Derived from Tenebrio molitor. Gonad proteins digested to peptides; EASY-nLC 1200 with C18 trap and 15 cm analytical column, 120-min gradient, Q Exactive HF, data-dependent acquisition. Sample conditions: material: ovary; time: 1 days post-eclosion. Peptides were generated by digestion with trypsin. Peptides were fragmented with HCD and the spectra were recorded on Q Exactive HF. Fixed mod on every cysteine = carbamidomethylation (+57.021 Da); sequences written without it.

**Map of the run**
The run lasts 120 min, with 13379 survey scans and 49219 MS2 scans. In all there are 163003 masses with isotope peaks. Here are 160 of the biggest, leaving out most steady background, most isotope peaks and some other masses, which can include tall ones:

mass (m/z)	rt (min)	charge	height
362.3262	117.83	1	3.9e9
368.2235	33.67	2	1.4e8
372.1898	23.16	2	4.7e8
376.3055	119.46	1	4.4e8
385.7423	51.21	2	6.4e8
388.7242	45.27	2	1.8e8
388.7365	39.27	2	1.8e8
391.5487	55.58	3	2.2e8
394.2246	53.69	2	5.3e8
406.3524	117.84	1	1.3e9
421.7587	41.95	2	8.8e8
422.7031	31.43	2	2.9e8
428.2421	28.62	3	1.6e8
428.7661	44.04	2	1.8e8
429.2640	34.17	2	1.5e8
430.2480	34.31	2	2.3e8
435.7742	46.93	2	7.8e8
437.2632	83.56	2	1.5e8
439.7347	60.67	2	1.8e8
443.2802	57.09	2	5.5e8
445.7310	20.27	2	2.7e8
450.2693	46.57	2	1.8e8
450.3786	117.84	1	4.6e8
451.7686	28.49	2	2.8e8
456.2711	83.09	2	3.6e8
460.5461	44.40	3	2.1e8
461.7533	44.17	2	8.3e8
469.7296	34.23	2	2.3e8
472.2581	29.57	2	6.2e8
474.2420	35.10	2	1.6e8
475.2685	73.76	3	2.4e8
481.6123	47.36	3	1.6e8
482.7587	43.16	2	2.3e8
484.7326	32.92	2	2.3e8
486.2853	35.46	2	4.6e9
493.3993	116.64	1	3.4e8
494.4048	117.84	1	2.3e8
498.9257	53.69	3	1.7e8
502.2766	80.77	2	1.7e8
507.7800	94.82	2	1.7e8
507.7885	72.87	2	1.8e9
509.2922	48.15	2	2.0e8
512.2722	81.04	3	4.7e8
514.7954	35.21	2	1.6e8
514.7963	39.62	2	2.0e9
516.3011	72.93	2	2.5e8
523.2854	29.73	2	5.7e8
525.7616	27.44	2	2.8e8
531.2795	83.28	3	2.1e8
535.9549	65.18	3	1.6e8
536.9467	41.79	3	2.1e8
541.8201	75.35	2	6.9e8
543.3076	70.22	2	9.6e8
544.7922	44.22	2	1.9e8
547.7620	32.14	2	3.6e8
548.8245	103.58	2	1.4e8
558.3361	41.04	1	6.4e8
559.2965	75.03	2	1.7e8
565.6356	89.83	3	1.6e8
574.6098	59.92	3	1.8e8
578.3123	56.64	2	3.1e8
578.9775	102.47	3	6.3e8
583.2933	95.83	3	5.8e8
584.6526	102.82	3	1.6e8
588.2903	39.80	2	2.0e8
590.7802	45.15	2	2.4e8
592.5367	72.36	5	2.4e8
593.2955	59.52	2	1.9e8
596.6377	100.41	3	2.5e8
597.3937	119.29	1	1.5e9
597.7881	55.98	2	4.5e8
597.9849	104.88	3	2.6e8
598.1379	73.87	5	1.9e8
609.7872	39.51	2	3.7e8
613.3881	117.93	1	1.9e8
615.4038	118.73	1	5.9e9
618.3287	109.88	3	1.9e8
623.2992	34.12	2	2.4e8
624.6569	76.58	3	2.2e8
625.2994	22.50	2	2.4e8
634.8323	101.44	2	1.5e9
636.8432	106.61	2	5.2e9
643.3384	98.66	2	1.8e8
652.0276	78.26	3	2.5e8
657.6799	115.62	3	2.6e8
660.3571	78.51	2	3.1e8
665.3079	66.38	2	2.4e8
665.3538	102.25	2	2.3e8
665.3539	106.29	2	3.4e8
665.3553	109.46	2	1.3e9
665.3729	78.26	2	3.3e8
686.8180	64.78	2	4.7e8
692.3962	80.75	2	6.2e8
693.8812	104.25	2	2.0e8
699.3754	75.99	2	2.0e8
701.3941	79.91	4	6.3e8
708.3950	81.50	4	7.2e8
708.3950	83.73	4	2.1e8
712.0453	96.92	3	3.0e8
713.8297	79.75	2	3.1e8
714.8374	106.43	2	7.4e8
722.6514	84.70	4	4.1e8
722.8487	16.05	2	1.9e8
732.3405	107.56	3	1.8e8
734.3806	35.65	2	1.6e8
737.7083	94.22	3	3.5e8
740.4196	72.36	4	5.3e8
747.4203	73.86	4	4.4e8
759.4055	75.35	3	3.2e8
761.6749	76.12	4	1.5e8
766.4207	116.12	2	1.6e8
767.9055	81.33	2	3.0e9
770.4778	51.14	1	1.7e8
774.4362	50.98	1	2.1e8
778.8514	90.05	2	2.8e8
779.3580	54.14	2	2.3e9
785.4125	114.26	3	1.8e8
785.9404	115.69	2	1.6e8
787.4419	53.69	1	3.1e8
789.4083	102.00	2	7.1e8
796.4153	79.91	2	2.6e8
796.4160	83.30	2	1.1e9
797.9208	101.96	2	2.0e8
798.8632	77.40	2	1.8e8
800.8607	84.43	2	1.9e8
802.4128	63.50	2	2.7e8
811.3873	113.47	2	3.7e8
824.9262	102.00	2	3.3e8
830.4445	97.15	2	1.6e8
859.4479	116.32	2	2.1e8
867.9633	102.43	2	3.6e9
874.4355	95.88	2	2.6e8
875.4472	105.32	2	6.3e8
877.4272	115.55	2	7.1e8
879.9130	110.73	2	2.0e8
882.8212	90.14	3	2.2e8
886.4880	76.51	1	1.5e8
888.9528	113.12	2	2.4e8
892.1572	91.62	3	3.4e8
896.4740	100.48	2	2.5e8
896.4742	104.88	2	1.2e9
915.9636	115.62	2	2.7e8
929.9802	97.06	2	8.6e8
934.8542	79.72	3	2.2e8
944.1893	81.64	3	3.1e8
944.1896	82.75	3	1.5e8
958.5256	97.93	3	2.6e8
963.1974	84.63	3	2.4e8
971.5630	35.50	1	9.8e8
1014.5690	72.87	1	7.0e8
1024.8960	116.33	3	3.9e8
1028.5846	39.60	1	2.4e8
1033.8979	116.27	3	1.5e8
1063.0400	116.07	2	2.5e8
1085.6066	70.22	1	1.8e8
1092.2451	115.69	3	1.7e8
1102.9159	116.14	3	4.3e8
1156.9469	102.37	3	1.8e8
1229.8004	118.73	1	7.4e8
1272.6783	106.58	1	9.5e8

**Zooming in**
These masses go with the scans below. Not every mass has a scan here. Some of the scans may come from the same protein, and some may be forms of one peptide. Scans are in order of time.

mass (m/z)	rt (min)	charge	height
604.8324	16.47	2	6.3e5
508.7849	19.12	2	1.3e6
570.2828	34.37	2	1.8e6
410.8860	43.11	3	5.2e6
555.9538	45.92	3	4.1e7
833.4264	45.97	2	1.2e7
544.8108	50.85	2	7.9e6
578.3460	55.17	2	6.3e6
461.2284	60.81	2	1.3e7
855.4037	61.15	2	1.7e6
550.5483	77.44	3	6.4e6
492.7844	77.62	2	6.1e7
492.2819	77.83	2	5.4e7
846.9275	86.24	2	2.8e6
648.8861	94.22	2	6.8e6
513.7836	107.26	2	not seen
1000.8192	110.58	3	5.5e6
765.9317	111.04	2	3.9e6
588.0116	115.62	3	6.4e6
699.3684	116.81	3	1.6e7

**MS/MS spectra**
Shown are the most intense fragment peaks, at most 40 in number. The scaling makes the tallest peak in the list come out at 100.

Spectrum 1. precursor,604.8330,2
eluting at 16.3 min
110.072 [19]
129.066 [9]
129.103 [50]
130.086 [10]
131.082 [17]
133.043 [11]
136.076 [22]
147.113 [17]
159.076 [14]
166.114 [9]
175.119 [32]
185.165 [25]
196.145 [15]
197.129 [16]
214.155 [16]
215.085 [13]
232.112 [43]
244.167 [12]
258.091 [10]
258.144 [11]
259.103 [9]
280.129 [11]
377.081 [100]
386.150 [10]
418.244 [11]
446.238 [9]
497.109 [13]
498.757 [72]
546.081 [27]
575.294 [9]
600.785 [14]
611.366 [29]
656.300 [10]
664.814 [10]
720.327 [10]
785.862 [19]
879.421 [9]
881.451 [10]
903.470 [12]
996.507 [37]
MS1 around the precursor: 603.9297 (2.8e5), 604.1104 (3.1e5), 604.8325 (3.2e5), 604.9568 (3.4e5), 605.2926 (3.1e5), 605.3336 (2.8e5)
Peptide matches: {"IVPCQPKPNR": 0.50, "other": 0.50}
Protein: Peroxisomal multifunctional enzyme type 2 (GEV33_008911, A0A8J6H888), if the peptide is right
Labelled peaks: 133.043 [imm. C(cam)]; 175.119 [y1]; 185.165 [a2]; 386.150 [PCQ internal]; 498.757 [y8++]; 611.366 [y5]; 903.470 [b8-NH3]; 996.507 [y8]

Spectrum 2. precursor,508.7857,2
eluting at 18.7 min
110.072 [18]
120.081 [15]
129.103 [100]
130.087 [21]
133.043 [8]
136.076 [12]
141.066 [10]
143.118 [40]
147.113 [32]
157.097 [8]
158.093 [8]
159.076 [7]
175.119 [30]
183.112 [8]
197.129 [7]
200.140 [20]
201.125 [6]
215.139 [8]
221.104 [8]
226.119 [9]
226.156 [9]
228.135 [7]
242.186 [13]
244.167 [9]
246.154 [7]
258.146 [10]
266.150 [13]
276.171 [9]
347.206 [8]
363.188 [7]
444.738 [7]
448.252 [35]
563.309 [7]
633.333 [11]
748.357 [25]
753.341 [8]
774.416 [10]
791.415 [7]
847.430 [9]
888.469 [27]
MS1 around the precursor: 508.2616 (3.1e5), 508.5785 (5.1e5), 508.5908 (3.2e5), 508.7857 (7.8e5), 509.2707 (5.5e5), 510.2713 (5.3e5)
Peptide matches: {"KPDISISEK": 0.99}
Protein: Peroxisomal multifunctional enzyme type 2 (GEV33_008911, A0A8J6H888)
Labelled peaks: 129.103 [y1-H2O]; 130.087 [y1-NH3]; 147.113 [y1]; 226.156 [b2]; 258.146 [y2-H2O]; 363.188 [y3]; 444.738 [y8++]; 563.309 [y5]; 791.415 [y7]; 888.469 [y8]

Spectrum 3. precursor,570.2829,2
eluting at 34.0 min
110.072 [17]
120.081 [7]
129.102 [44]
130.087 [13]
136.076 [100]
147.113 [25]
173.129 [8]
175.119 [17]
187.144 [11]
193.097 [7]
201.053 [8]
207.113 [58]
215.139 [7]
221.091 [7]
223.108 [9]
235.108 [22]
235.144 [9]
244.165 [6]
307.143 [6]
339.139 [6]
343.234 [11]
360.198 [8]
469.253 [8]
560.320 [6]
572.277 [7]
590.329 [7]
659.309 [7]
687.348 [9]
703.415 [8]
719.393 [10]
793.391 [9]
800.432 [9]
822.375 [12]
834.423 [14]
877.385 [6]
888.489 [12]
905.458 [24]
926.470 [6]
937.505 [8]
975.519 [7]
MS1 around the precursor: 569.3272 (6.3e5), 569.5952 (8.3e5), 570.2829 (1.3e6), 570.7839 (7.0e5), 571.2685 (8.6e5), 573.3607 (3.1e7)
Peptide matches: {"AYADGDSTLVK": 0.90}
Protein: Peroxisomal multifunctional enzyme type 2 (GEV33_008911, A0A8J6H888)
Labelled peaks: 129.102 [y1-H2O]; 130.087 [y1-NH3]; 136.076 [imm. Y]; 147.113 [y1]; 187.144 [TL-CO internal]; 207.113 [a2]; 215.139 [TL internal]; 235.108 [b2]; 360.198 [y7++]; 719.393 [y7]; 834.423 [y8]; 905.458 [y9]

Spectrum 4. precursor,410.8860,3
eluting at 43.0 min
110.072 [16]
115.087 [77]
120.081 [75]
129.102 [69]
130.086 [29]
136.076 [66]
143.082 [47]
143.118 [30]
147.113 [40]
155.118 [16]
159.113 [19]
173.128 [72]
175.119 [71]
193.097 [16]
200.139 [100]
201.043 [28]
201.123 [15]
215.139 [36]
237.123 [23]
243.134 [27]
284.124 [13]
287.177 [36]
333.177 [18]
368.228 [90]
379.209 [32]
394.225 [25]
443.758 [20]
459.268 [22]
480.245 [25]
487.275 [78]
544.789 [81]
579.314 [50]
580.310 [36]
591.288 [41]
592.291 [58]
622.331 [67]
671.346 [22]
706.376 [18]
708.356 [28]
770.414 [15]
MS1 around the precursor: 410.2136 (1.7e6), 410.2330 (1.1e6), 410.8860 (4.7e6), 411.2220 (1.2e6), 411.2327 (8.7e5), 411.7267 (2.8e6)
Peptide matches: {"AADSVVDEIRR": 0.99}
Protein: Peroxisomal multifunctional enzyme type 2 (GEV33_008911, A0A8J6H888)
Labelled peaks: 115.087 [a2]; 143.082 [b2]; 175.119 [y1]; 287.177 [y4++]; 394.225 [y6++]; 443.758 [y7++]; 487.275 [y8++]; 544.789 [y9++]; 580.310 [y10++]; 671.346 [y5-NH3]; 770.414 [y6-NH3]
Likely co-fragmented peptide: LEVFGEK (2+), giving 147.113 [y1]; 243.134 [b2]; 333.177 [y3]; 480.245 [y4]; 579.314 [y5]; 708.356 [y6]

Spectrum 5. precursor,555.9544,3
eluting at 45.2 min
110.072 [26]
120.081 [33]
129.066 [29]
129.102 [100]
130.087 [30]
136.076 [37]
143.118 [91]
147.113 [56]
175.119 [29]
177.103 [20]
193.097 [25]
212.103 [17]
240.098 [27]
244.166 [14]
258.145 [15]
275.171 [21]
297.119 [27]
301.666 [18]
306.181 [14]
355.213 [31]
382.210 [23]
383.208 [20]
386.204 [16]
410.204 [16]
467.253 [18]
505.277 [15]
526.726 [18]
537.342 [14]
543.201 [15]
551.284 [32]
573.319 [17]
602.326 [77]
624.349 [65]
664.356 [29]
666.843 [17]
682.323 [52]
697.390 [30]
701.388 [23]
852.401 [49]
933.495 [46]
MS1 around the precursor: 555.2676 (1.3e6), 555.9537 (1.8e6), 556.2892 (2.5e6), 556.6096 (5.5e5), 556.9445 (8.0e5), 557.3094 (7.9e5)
Peptide matches: {"NNIHCNVIVPTAASR": 0.90}
Protein: Peroxisomal multifunctional enzyme type 2 (GEV33_008911, A0A8J6H888)
Labelled peaks: 110.072 [imm. H]; 175.119 [y1]; 301.666 [y6++]; 505.277 [y5]; 602.326 [y6]; 701.388 [y7]

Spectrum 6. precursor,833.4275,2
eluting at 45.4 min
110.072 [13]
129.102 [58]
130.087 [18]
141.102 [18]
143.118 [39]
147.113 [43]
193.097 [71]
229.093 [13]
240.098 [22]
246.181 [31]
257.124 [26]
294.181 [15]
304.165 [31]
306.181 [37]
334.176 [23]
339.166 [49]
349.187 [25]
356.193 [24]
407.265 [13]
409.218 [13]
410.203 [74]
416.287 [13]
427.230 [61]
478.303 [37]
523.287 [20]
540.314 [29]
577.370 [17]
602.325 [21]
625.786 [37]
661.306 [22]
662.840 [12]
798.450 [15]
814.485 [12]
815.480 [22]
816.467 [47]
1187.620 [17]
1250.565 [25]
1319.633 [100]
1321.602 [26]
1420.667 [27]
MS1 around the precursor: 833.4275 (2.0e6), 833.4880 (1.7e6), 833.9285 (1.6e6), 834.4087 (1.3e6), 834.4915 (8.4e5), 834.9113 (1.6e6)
Peptide matches: {"NNIHCNVIVPTAASR": 0.90}
Protein: Peroxisomal multifunctional enzyme type 2 (GEV33_008911, A0A8J6H888)
Labelled peaks: 110.072 [imm. H]; 229.093 [b2]; 602.325 [y6]; 662.840 [y12++]; 814.485 [y8]; 1187.620 [y11]

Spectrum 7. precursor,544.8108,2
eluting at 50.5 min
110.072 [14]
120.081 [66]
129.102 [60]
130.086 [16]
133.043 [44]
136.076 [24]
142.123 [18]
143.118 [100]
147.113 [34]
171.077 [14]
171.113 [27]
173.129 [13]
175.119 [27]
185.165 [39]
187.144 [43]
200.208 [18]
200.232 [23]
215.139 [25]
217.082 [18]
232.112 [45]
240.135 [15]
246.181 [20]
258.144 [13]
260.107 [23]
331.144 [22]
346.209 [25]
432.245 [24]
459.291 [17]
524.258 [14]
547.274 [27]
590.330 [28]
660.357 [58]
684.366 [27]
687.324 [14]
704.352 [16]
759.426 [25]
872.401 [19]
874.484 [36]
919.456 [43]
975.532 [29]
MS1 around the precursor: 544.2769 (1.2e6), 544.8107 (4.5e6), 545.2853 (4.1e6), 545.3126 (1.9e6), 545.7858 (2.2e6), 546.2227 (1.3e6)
Peptide matches: {"ITGNIMLAQK": 0.99}
Protein: Peroxisomal multifunctional enzyme type 2 (GEV33_008911, A0A8J6H888)
Labelled peaks: 129.102 [y1-H2O]; 130.086 [y1-NH3]; 147.113 [y1]; 187.144 [a2]; 215.139 [b2]; 258.144 [y2-NH3]; 346.209 [y3]; 459.291 [y4]; 590.330 [y5]; 874.484 [y8]; 975.532 [y9]

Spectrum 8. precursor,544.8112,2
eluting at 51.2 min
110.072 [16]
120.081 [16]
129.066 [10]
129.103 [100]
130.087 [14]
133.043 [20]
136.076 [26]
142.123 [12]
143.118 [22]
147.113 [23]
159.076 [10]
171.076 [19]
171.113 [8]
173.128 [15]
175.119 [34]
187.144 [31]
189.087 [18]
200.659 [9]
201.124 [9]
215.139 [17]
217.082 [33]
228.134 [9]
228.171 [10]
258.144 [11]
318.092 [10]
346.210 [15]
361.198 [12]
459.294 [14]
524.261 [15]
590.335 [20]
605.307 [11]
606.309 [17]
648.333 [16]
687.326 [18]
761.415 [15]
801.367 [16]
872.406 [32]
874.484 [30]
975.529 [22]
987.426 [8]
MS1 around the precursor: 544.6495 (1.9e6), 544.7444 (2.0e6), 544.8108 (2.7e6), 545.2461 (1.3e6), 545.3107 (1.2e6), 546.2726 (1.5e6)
Same precursor as scan 7. Recurring here: that scan's b2, y1, y3, y4, y5, y8 and y9.
Peptide matches: {"ITGNIMLAQK": 0.99}
Protein: Peroxisomal multifunctional enzyme type 2 (GEV33_008911, A0A8J6H888)
Labelled peaks: 129.103 [y1-H2O]; 130.087 [y1-NH3]; 147.113 [y1]; 187.144 [a2]; 215.139 [b2]; 258.144 [y2-NH3]; 346.210 [y3]; 459.294 [y4]; 590.335 [y5]; 874.484 [y8]; 975.529 [y9]

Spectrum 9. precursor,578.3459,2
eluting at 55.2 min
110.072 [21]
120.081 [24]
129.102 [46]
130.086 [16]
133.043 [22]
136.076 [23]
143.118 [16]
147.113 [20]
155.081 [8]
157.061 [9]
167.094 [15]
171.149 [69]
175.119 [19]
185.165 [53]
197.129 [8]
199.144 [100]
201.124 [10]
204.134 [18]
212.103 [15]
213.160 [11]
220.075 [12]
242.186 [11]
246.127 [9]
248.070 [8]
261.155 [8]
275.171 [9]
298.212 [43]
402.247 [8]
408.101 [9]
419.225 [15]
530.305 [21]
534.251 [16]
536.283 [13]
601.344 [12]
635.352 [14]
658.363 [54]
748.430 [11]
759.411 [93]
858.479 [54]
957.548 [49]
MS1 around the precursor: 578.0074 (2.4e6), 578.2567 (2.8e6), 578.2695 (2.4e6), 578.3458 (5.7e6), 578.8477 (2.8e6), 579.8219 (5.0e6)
Peptide matches: {"VVVVTGAGAGLGR": 0.99}
Protein: Peroxisomal multifunctional enzyme type 2 (GEV33_008911, A0A8J6H888)
Labelled peaks: 171.149 [a2]; 175.119 [y1]; 199.144 [b2]; 201.124 [VT internal]; 298.212 [b3]; 402.247 [y4]; 530.305 [y6]; 601.344 [y7]; 658.363 [y8]; 759.411 [y9]; 858.479 [y10]; 957.548 [y11]

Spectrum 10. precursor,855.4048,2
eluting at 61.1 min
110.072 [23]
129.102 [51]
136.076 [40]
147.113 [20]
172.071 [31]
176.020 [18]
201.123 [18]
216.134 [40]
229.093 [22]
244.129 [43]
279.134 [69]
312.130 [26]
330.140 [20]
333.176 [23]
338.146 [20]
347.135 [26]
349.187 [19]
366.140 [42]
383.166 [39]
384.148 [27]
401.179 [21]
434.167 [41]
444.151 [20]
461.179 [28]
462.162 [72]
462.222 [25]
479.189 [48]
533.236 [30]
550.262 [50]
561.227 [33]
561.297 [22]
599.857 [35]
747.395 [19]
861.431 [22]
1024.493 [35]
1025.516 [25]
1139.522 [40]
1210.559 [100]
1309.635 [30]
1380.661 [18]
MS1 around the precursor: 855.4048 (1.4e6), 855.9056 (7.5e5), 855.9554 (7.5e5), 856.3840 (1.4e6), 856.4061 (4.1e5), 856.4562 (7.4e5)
Peptide matches: {"NGGTAVADYNSVVEGEK": 0.99}
Protein: Peroxisomal multifunctional enzyme type 2 (GEV33_008911, A0A8J6H888)
Labelled peaks: 129.102 [y1-H2O]; 136.076 [imm. Y]; 147.113 [y1]; 172.071 [b2]; 229.093 [b3]; 312.130 [b4-H2O]; 330.140 [b4]; 333.176 [y3]; 383.166 [b5-H2O]; 384.148 [b5-NH3]; 401.179 [b5]; 462.222 [y4]; 561.297 [y5]; 747.395 [y7]; 861.431 [y8]; 1024.493 [y9]; 1139.522 [y10]; 1210.559 [y11]; 1309.635 [y12]; 1380.661 [y13]

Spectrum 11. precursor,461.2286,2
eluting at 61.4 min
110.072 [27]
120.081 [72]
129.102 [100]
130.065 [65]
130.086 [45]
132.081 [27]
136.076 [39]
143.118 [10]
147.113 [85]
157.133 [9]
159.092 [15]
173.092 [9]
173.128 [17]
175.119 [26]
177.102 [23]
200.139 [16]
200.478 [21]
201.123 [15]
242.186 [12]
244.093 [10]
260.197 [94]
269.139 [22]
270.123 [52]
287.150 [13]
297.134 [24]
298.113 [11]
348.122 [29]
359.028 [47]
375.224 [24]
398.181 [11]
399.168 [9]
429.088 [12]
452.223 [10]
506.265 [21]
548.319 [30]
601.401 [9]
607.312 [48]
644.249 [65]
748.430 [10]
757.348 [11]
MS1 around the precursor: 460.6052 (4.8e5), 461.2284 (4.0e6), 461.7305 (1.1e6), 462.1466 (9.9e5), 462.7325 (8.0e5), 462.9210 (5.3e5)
Peptide matches: {"QWTMDLK": 0.99}
Protein: Peroxisomal multifunctional enzyme type 2 (GEV33_008911, A0A8J6H888)
Labelled peaks: 129.102 [y1-H2O]; 130.086 [y1-NH3]; 147.113 [y1]; 159.092 [imm. W]; 242.186 [y2-H2O]; 260.197 [y2]; 287.150 [a2]; 297.134 [b2-H2O]; 348.122 [TMD internal]; 375.224 [y3]; 398.181 [b3-H2O]; 399.168 [b3-NH3]; 452.223 [prec-H2O++]; 506.265 [y4]; 607.312 [y5]; 644.249 [b5-H2O]

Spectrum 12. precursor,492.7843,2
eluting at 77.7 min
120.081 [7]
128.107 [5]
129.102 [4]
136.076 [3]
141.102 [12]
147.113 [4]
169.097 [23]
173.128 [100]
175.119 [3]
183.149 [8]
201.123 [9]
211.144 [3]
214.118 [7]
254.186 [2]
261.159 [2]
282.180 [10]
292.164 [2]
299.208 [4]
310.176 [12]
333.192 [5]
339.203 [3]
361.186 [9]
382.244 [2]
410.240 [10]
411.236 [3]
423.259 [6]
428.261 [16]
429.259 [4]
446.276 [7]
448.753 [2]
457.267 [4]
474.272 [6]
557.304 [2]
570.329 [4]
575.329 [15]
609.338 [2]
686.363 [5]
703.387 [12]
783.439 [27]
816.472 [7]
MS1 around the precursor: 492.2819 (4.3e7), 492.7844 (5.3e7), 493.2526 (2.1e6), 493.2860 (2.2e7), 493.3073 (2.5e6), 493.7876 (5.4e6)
Peptide matches: {"SIGGVFLYK via the M+1 peak": 0.99}
Protein: Peroxisomal multifunctional enzyme type 2 (GEV33_008911, A0A8J6H888)
Labelled peaks: 120.081 [imm. F]; 129.102 [y1-H2O]; 136.076 [imm. Y]; 147.113 [y1]; 173.128 [a2]; 201.123 [b2]; 214.118 [GGV internal]; 261.159 [FL internal]; 292.164 [y2-H2O]; 310.176 [y2]; 361.186 [GGVF internal]; 423.259 [y3]; 570.329 [y4]; 783.439 [y7]

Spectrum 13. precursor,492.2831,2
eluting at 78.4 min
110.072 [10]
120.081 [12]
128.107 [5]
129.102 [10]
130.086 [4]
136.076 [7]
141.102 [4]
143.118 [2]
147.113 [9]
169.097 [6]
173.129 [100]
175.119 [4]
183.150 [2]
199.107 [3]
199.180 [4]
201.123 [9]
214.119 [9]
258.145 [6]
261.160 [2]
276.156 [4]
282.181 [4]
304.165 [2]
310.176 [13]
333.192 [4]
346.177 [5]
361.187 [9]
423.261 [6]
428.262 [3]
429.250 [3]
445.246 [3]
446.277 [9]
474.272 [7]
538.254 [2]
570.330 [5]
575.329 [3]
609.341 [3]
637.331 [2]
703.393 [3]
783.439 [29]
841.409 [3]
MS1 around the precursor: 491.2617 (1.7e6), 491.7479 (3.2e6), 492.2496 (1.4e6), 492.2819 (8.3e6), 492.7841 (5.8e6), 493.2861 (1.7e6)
Peptide matches: {"SIGGVFLYK": 0.99}
Protein: Peroxisomal multifunctional enzyme type 2 (GEV33_008911, A0A8J6H888)
Labelled peaks: 120.081 [imm. F]; 129.102 [y1-H2O]; 130.086 [y1-NH3]; 136.076 [imm. Y]; 147.113 [y1]; 173.129 [a2]; 201.123 [b2]; 214.119 [GGV internal]; 258.145 [b3]; 261.160 [FL internal]; 304.165 [GVF internal]; 310.176 [y2]; 361.187 [GGVF internal]; 423.261 [y3]; 570.330 [y4]; 783.439 [y7]

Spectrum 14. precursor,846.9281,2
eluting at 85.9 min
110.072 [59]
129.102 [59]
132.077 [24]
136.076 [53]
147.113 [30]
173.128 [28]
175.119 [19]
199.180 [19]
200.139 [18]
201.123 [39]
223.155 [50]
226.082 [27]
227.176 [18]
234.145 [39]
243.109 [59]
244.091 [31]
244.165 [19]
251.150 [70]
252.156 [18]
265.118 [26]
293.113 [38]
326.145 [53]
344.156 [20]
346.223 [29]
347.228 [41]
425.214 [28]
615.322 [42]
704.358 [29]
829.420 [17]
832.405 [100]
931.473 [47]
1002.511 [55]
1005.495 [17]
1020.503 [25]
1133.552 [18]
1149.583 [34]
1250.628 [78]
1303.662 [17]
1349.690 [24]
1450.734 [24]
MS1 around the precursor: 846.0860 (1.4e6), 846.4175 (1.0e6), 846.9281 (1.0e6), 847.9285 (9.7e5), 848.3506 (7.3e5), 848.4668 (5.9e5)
Peptide matches: {"NQTVTFAVGAGNFGGPR": 0.99}
Protein: Peroxisomal multifunctional enzyme type 2 (GEV33_008911, A0A8J6H888)
Labelled peaks: 173.128 [TV-CO internal]; 175.119 [y1]; 201.123 [TV internal]; 226.082 [b2-NH3]; 243.109 [b2]; 326.145 [b3-H2O]; 344.156 [b3]; 425.214 [b4-H2O]; 832.405 [y9]; 931.473 [y10]; 1002.511 [y11]; 1149.583 [y12]; 1250.628 [y13]; 1349.690 [y14]; 1450.734 [y15]

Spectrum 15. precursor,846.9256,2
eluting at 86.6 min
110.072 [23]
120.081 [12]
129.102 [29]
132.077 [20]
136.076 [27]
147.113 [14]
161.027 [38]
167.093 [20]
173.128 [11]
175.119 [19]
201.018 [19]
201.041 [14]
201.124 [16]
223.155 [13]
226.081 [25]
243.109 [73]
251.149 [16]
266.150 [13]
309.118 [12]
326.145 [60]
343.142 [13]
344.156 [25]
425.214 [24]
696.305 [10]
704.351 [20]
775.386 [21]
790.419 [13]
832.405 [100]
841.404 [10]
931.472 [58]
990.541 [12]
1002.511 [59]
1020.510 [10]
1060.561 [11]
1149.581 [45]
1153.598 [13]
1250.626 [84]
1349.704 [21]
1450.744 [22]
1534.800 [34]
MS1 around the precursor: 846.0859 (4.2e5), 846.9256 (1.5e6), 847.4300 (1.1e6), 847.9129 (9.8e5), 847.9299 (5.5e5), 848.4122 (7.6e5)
Same precursor as scan 14. Shared peaks include that scan's y1, y9, y10, y11, y12, y13, y14 and y15.
Peptide matches: {"NQTVTFAVGAGNFGGPR": 0.99}
Protein: Peroxisomal multifunctional enzyme type 2 (GEV33_008911, A0A8J6H888)
Labelled peaks: 120.081 [imm. F]; 173.128 [TV-CO internal]; 175.119 [y1]; 201.124 [TV internal]; 226.081 [b2-NH3]; 243.109 [b2]; 326.145 [b3-H2O]; 344.156 [b3]; 425.214 [b4-H2O]; 704.351 [y7]; 775.386 [y8]; 832.405 [y9]; 931.472 [y10]; 1002.511 [y11]; 1149.581 [y12]; 1250.626 [y13]; 1349.704 [y14]; 1450.744 [y15]

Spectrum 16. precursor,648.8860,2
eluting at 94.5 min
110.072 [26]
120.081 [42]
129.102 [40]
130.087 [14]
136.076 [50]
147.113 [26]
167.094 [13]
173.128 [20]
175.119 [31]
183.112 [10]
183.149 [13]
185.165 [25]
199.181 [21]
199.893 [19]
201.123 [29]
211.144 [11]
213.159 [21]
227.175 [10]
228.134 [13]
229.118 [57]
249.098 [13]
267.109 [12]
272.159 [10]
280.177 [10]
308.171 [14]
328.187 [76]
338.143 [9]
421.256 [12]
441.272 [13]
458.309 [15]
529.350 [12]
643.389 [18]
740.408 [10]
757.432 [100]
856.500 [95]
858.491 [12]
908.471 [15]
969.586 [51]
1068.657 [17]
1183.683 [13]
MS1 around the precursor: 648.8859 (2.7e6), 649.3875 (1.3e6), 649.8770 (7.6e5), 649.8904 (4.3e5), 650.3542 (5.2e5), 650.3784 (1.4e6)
Peptide matches: {"IDVLVNNAGILR": 0.99}
Protein: Peroxisomal multifunctional enzyme type 2 (GEV33_008911, A0A8J6H888)
Labelled peaks: 175.119 [y1]; 185.165 [VL-CO internal]; 199.181 [IL-CO internal]; 201.123 [a2]; 213.159 [VL internal]; 227.175 [IL internal]; 229.118 [b2]; 328.187 [b3]; 441.272 [b4]; 458.309 [y4]; 529.350 [y5]; 643.389 [y6]; 740.408 [y7-NH3]; 757.432 [y7]; 856.500 [y8]; 969.586 [y9]; 1068.657 [y10]; 1183.683 [y11]

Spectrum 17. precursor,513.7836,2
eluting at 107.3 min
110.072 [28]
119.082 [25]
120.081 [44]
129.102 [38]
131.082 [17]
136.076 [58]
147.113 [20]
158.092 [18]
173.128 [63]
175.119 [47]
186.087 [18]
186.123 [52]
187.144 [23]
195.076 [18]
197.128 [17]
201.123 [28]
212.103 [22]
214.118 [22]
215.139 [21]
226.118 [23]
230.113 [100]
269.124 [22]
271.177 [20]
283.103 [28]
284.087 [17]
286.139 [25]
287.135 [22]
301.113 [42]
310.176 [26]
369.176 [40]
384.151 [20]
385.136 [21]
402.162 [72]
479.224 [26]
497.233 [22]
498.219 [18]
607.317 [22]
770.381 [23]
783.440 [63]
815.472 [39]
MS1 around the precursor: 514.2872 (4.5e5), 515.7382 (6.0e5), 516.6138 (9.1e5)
Peptide matches: {"(carb)-SIGGVFLYK": 0.40, "other": 0.60}
Protein: Peroxisomal multifunctional enzyme type 2 (GEV33_008911, A0A8J6H888), if the peptide is right
Labelled peaks: 120.081 [imm. F]; 129.102 [y1-H2O]; 136.076 [imm. Y]; 147.113 [y1]; 226.118 [b2-H2O]; 310.176 [y2]; 783.440 [y7]

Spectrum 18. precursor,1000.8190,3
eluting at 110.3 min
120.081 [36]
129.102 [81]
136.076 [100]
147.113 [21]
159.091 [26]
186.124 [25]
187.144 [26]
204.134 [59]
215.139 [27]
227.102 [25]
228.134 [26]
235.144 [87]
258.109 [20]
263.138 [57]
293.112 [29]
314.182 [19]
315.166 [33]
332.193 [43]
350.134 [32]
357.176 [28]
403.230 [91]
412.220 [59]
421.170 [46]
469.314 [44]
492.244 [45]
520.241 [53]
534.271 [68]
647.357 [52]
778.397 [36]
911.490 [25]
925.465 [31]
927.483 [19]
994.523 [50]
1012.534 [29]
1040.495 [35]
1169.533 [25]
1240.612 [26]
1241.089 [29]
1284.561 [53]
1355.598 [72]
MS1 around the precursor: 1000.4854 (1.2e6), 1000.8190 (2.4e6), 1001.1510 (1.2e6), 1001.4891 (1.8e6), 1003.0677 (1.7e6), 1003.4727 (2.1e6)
Peptide matches: {"VYEGAPEGKPSTTLTIADEDFMLMAQGK via the M+1 peak": 0.99}
Protein: Peroxisomal multifunctional enzyme type 2 (GEV33_008911, A0A8J6H888)
Labelled peaks: 120.081 [imm. F]; 129.102 [y1-H2O]; 136.076 [imm. Y]; 147.113 [y1]; 186.124 [y2-H2O]; 187.144 [TL-CO internal]; 204.134 [y2]; 215.139 [TL internal]; 227.102 [PE internal]; 235.144 [a2]; 258.109 [EGA internal]; 263.138 [b2]; 293.112 [YE internal]; 314.182 [y3-H2O]; 315.166 [y3-NH3]; 332.193 [y3]; 350.134 [YEG internal]; 403.230 [y4]; 412.220 [PEGK internal]; 421.170 [YEGA internal]; 492.244 [a5]; 520.241 [b5]; 534.271 [y5]; 647.357 [y6]; 778.397 [y7]; 925.465 [y8]; 1040.495 [y9]; 1169.533 [y10]; 1240.612 [y23++]; 1284.561 [y11]; 1355.598 [y12]

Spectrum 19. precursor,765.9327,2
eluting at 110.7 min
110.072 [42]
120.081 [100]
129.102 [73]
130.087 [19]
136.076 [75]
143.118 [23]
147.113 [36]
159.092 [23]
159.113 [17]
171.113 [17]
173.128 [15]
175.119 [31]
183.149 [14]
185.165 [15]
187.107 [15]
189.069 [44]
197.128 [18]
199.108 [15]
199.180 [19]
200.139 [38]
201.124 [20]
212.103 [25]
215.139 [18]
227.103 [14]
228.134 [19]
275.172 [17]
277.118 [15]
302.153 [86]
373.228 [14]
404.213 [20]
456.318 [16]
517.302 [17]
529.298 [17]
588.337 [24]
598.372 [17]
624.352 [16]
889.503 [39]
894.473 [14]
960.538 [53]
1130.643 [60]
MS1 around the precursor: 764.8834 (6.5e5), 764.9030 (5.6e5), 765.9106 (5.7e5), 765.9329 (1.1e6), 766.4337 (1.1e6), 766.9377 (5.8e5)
Peptide matches: {"MGLVGLASTIAIEGAK": 0.99}
Protein: Peroxisomal multifunctional enzyme type 2 (GEV33_008911, A0A8J6H888)
Labelled peaks: 129.102 [y1-H2O]; 130.087 [y1-NH3]; 147.113 [y1]; 189.069 [b2]; 200.139 [y2-H2O]; 201.124 [y2-NH3]; 275.172 [y3]; 302.153 [b3]; 404.213 [y4]; 517.302 [y5]; 588.337 [y6]; 624.352 [b7-H2O]; 889.503 [y9]; 960.538 [y10]; 1130.643 [y12]

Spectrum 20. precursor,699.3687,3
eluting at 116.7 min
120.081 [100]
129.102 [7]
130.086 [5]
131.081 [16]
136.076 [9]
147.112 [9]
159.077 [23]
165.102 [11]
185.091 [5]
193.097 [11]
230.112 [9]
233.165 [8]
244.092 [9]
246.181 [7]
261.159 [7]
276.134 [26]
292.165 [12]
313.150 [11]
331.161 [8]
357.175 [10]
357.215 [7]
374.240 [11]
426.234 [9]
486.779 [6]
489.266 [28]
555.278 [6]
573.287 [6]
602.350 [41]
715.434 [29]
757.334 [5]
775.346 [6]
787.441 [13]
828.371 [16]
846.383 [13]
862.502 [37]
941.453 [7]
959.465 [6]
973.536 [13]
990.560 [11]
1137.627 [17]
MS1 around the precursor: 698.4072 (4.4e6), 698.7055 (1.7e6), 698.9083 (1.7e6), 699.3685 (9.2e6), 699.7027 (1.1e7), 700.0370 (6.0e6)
Peptide matches: {"SAATLESDAIFQFIIDQVK": 0.99}
Protein: Peroxisomal multifunctional enzyme type 2 (GEV33_008911, A0A8J6H888)
Labelled peaks: 120.081 [imm. F]; 129.102 [y1-H2O]; 130.086 [y1-NH3]; 131.081 [a2]; 147.112 [y1]; 159.077 [b2]; 230.112 [b3]; 233.165 [IF-CO internal]; 244.092 [DQ internal]; 246.181 [y2]; 261.159 [IF internal]; 276.134 [FQ internal]; 313.150 [b4-H2O]; 331.161 [b4]; 357.175 [IDQ internal]; 357.215 [y3-NH3]; 374.240 [y3]; 426.234 [b5-H2O]; 486.779 [y8-H2O++]; 489.266 [y4]; 555.278 [b6-H2O]; 573.287 [b6]; 602.350 [y5]; 715.434 [y6]; 757.334 [b8-H2O]; 775.346 [b8]; 828.371 [b9-H2O]; 846.383 [b9]; 862.502 [y7]; 941.453 [b10-H2O]; 959.465 [b10]; 973.536 [y8-NH3]; 990.560 [y8]; 1137.627 [y9]

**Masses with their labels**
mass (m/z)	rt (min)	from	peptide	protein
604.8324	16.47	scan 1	IVPCQPKPNR (uncertain)	Peroxisomal multifunctional enzyme type 2 (A0A8J6H888), if the peptide is right
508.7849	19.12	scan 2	KPDISISEK	Peroxisomal multifunctional enzyme type 2 (A0A8J6H888)
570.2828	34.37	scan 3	AYADGDSTLVK	Peroxisomal multifunctional enzyme type 2 (A0A8J6H888)
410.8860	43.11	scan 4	AADSVVDEIRR	Peroxisomal multifunctional enzyme type 2 (A0A8J6H888)
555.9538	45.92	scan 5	NNIHCNVIVPTAASR	Peroxisomal multifunctional enzyme type 2 (A0A8J6H888)
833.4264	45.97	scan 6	NNIHCNVIVPTAASR	Peroxisomal multifunctional enzyme type 2 (A0A8J6H888)
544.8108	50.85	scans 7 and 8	ITGNIMLAQK	Peroxisomal multifunctional enzyme type 2 (A0A8J6H888)
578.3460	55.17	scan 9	VVVVTGAGAGLGR	Peroxisomal multifunctional enzyme type 2 (A0A8J6H888)
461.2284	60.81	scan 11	QWTMDLK	Peroxisomal multifunctional enzyme type 2 (A0A8J6H888)
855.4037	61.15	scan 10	NGGTAVADYNSVVEGEK	Peroxisomal multifunctional enzyme type 2 (A0A8J6H888)
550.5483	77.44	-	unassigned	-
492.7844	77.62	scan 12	SIGGVFLYK via the M+1 peak	Peroxisomal multifunctional enzyme type 2 (A0A8J6H888)
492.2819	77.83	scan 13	SIGGVFLYK	Peroxisomal multifunctional enzyme type 2 (A0A8J6H888)
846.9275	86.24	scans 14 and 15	NQTVTFAVGAGNFGGPR	Peroxisomal multifunctional enzyme type 2 (A0A8J6H888)
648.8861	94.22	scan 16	IDVLVNNAGILR	Peroxisomal multifunctional enzyme type 2 (A0A8J6H888)
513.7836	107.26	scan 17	(carb)-SIGGVFLYK (only a guess)	Peroxisomal multifunctional enzyme type 2 (A0A8J6H888), if the peptide is right
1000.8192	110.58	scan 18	VYEGAPEGKPSTTLTIADEDFMLMAQGK via the M+1 peak	Peroxisomal multifunctional enzyme type 2 (A0A8J6H888)
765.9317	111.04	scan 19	MGLVGLASTIAIEGAK	Peroxisomal multifunctional enzyme type 2 (A0A8J6H888)
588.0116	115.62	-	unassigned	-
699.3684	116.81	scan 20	SAATLESDAIFQFIIDQVK	Peroxisomal multifunctional enzyme type 2 (A0A8J6H888)

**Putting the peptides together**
- Scans 2, 3, 4, 5, 6, 7, 8, 9, 10, 11, 12, 13, 14, 15, 16, 18, 19 and 20: 14 peptides of Peroxisomal multifunctional enzyme type 2 (GEV33_008911, A0A8J6H888). These scans cover residues 10-22, 53-80, 92-103, 119-149, 389-405, 420-428, 479-489, 550-568, 576-584, 594-600, 604-631 and 645-654 of its 665 residues. Scans 1 and 17 may belong here too.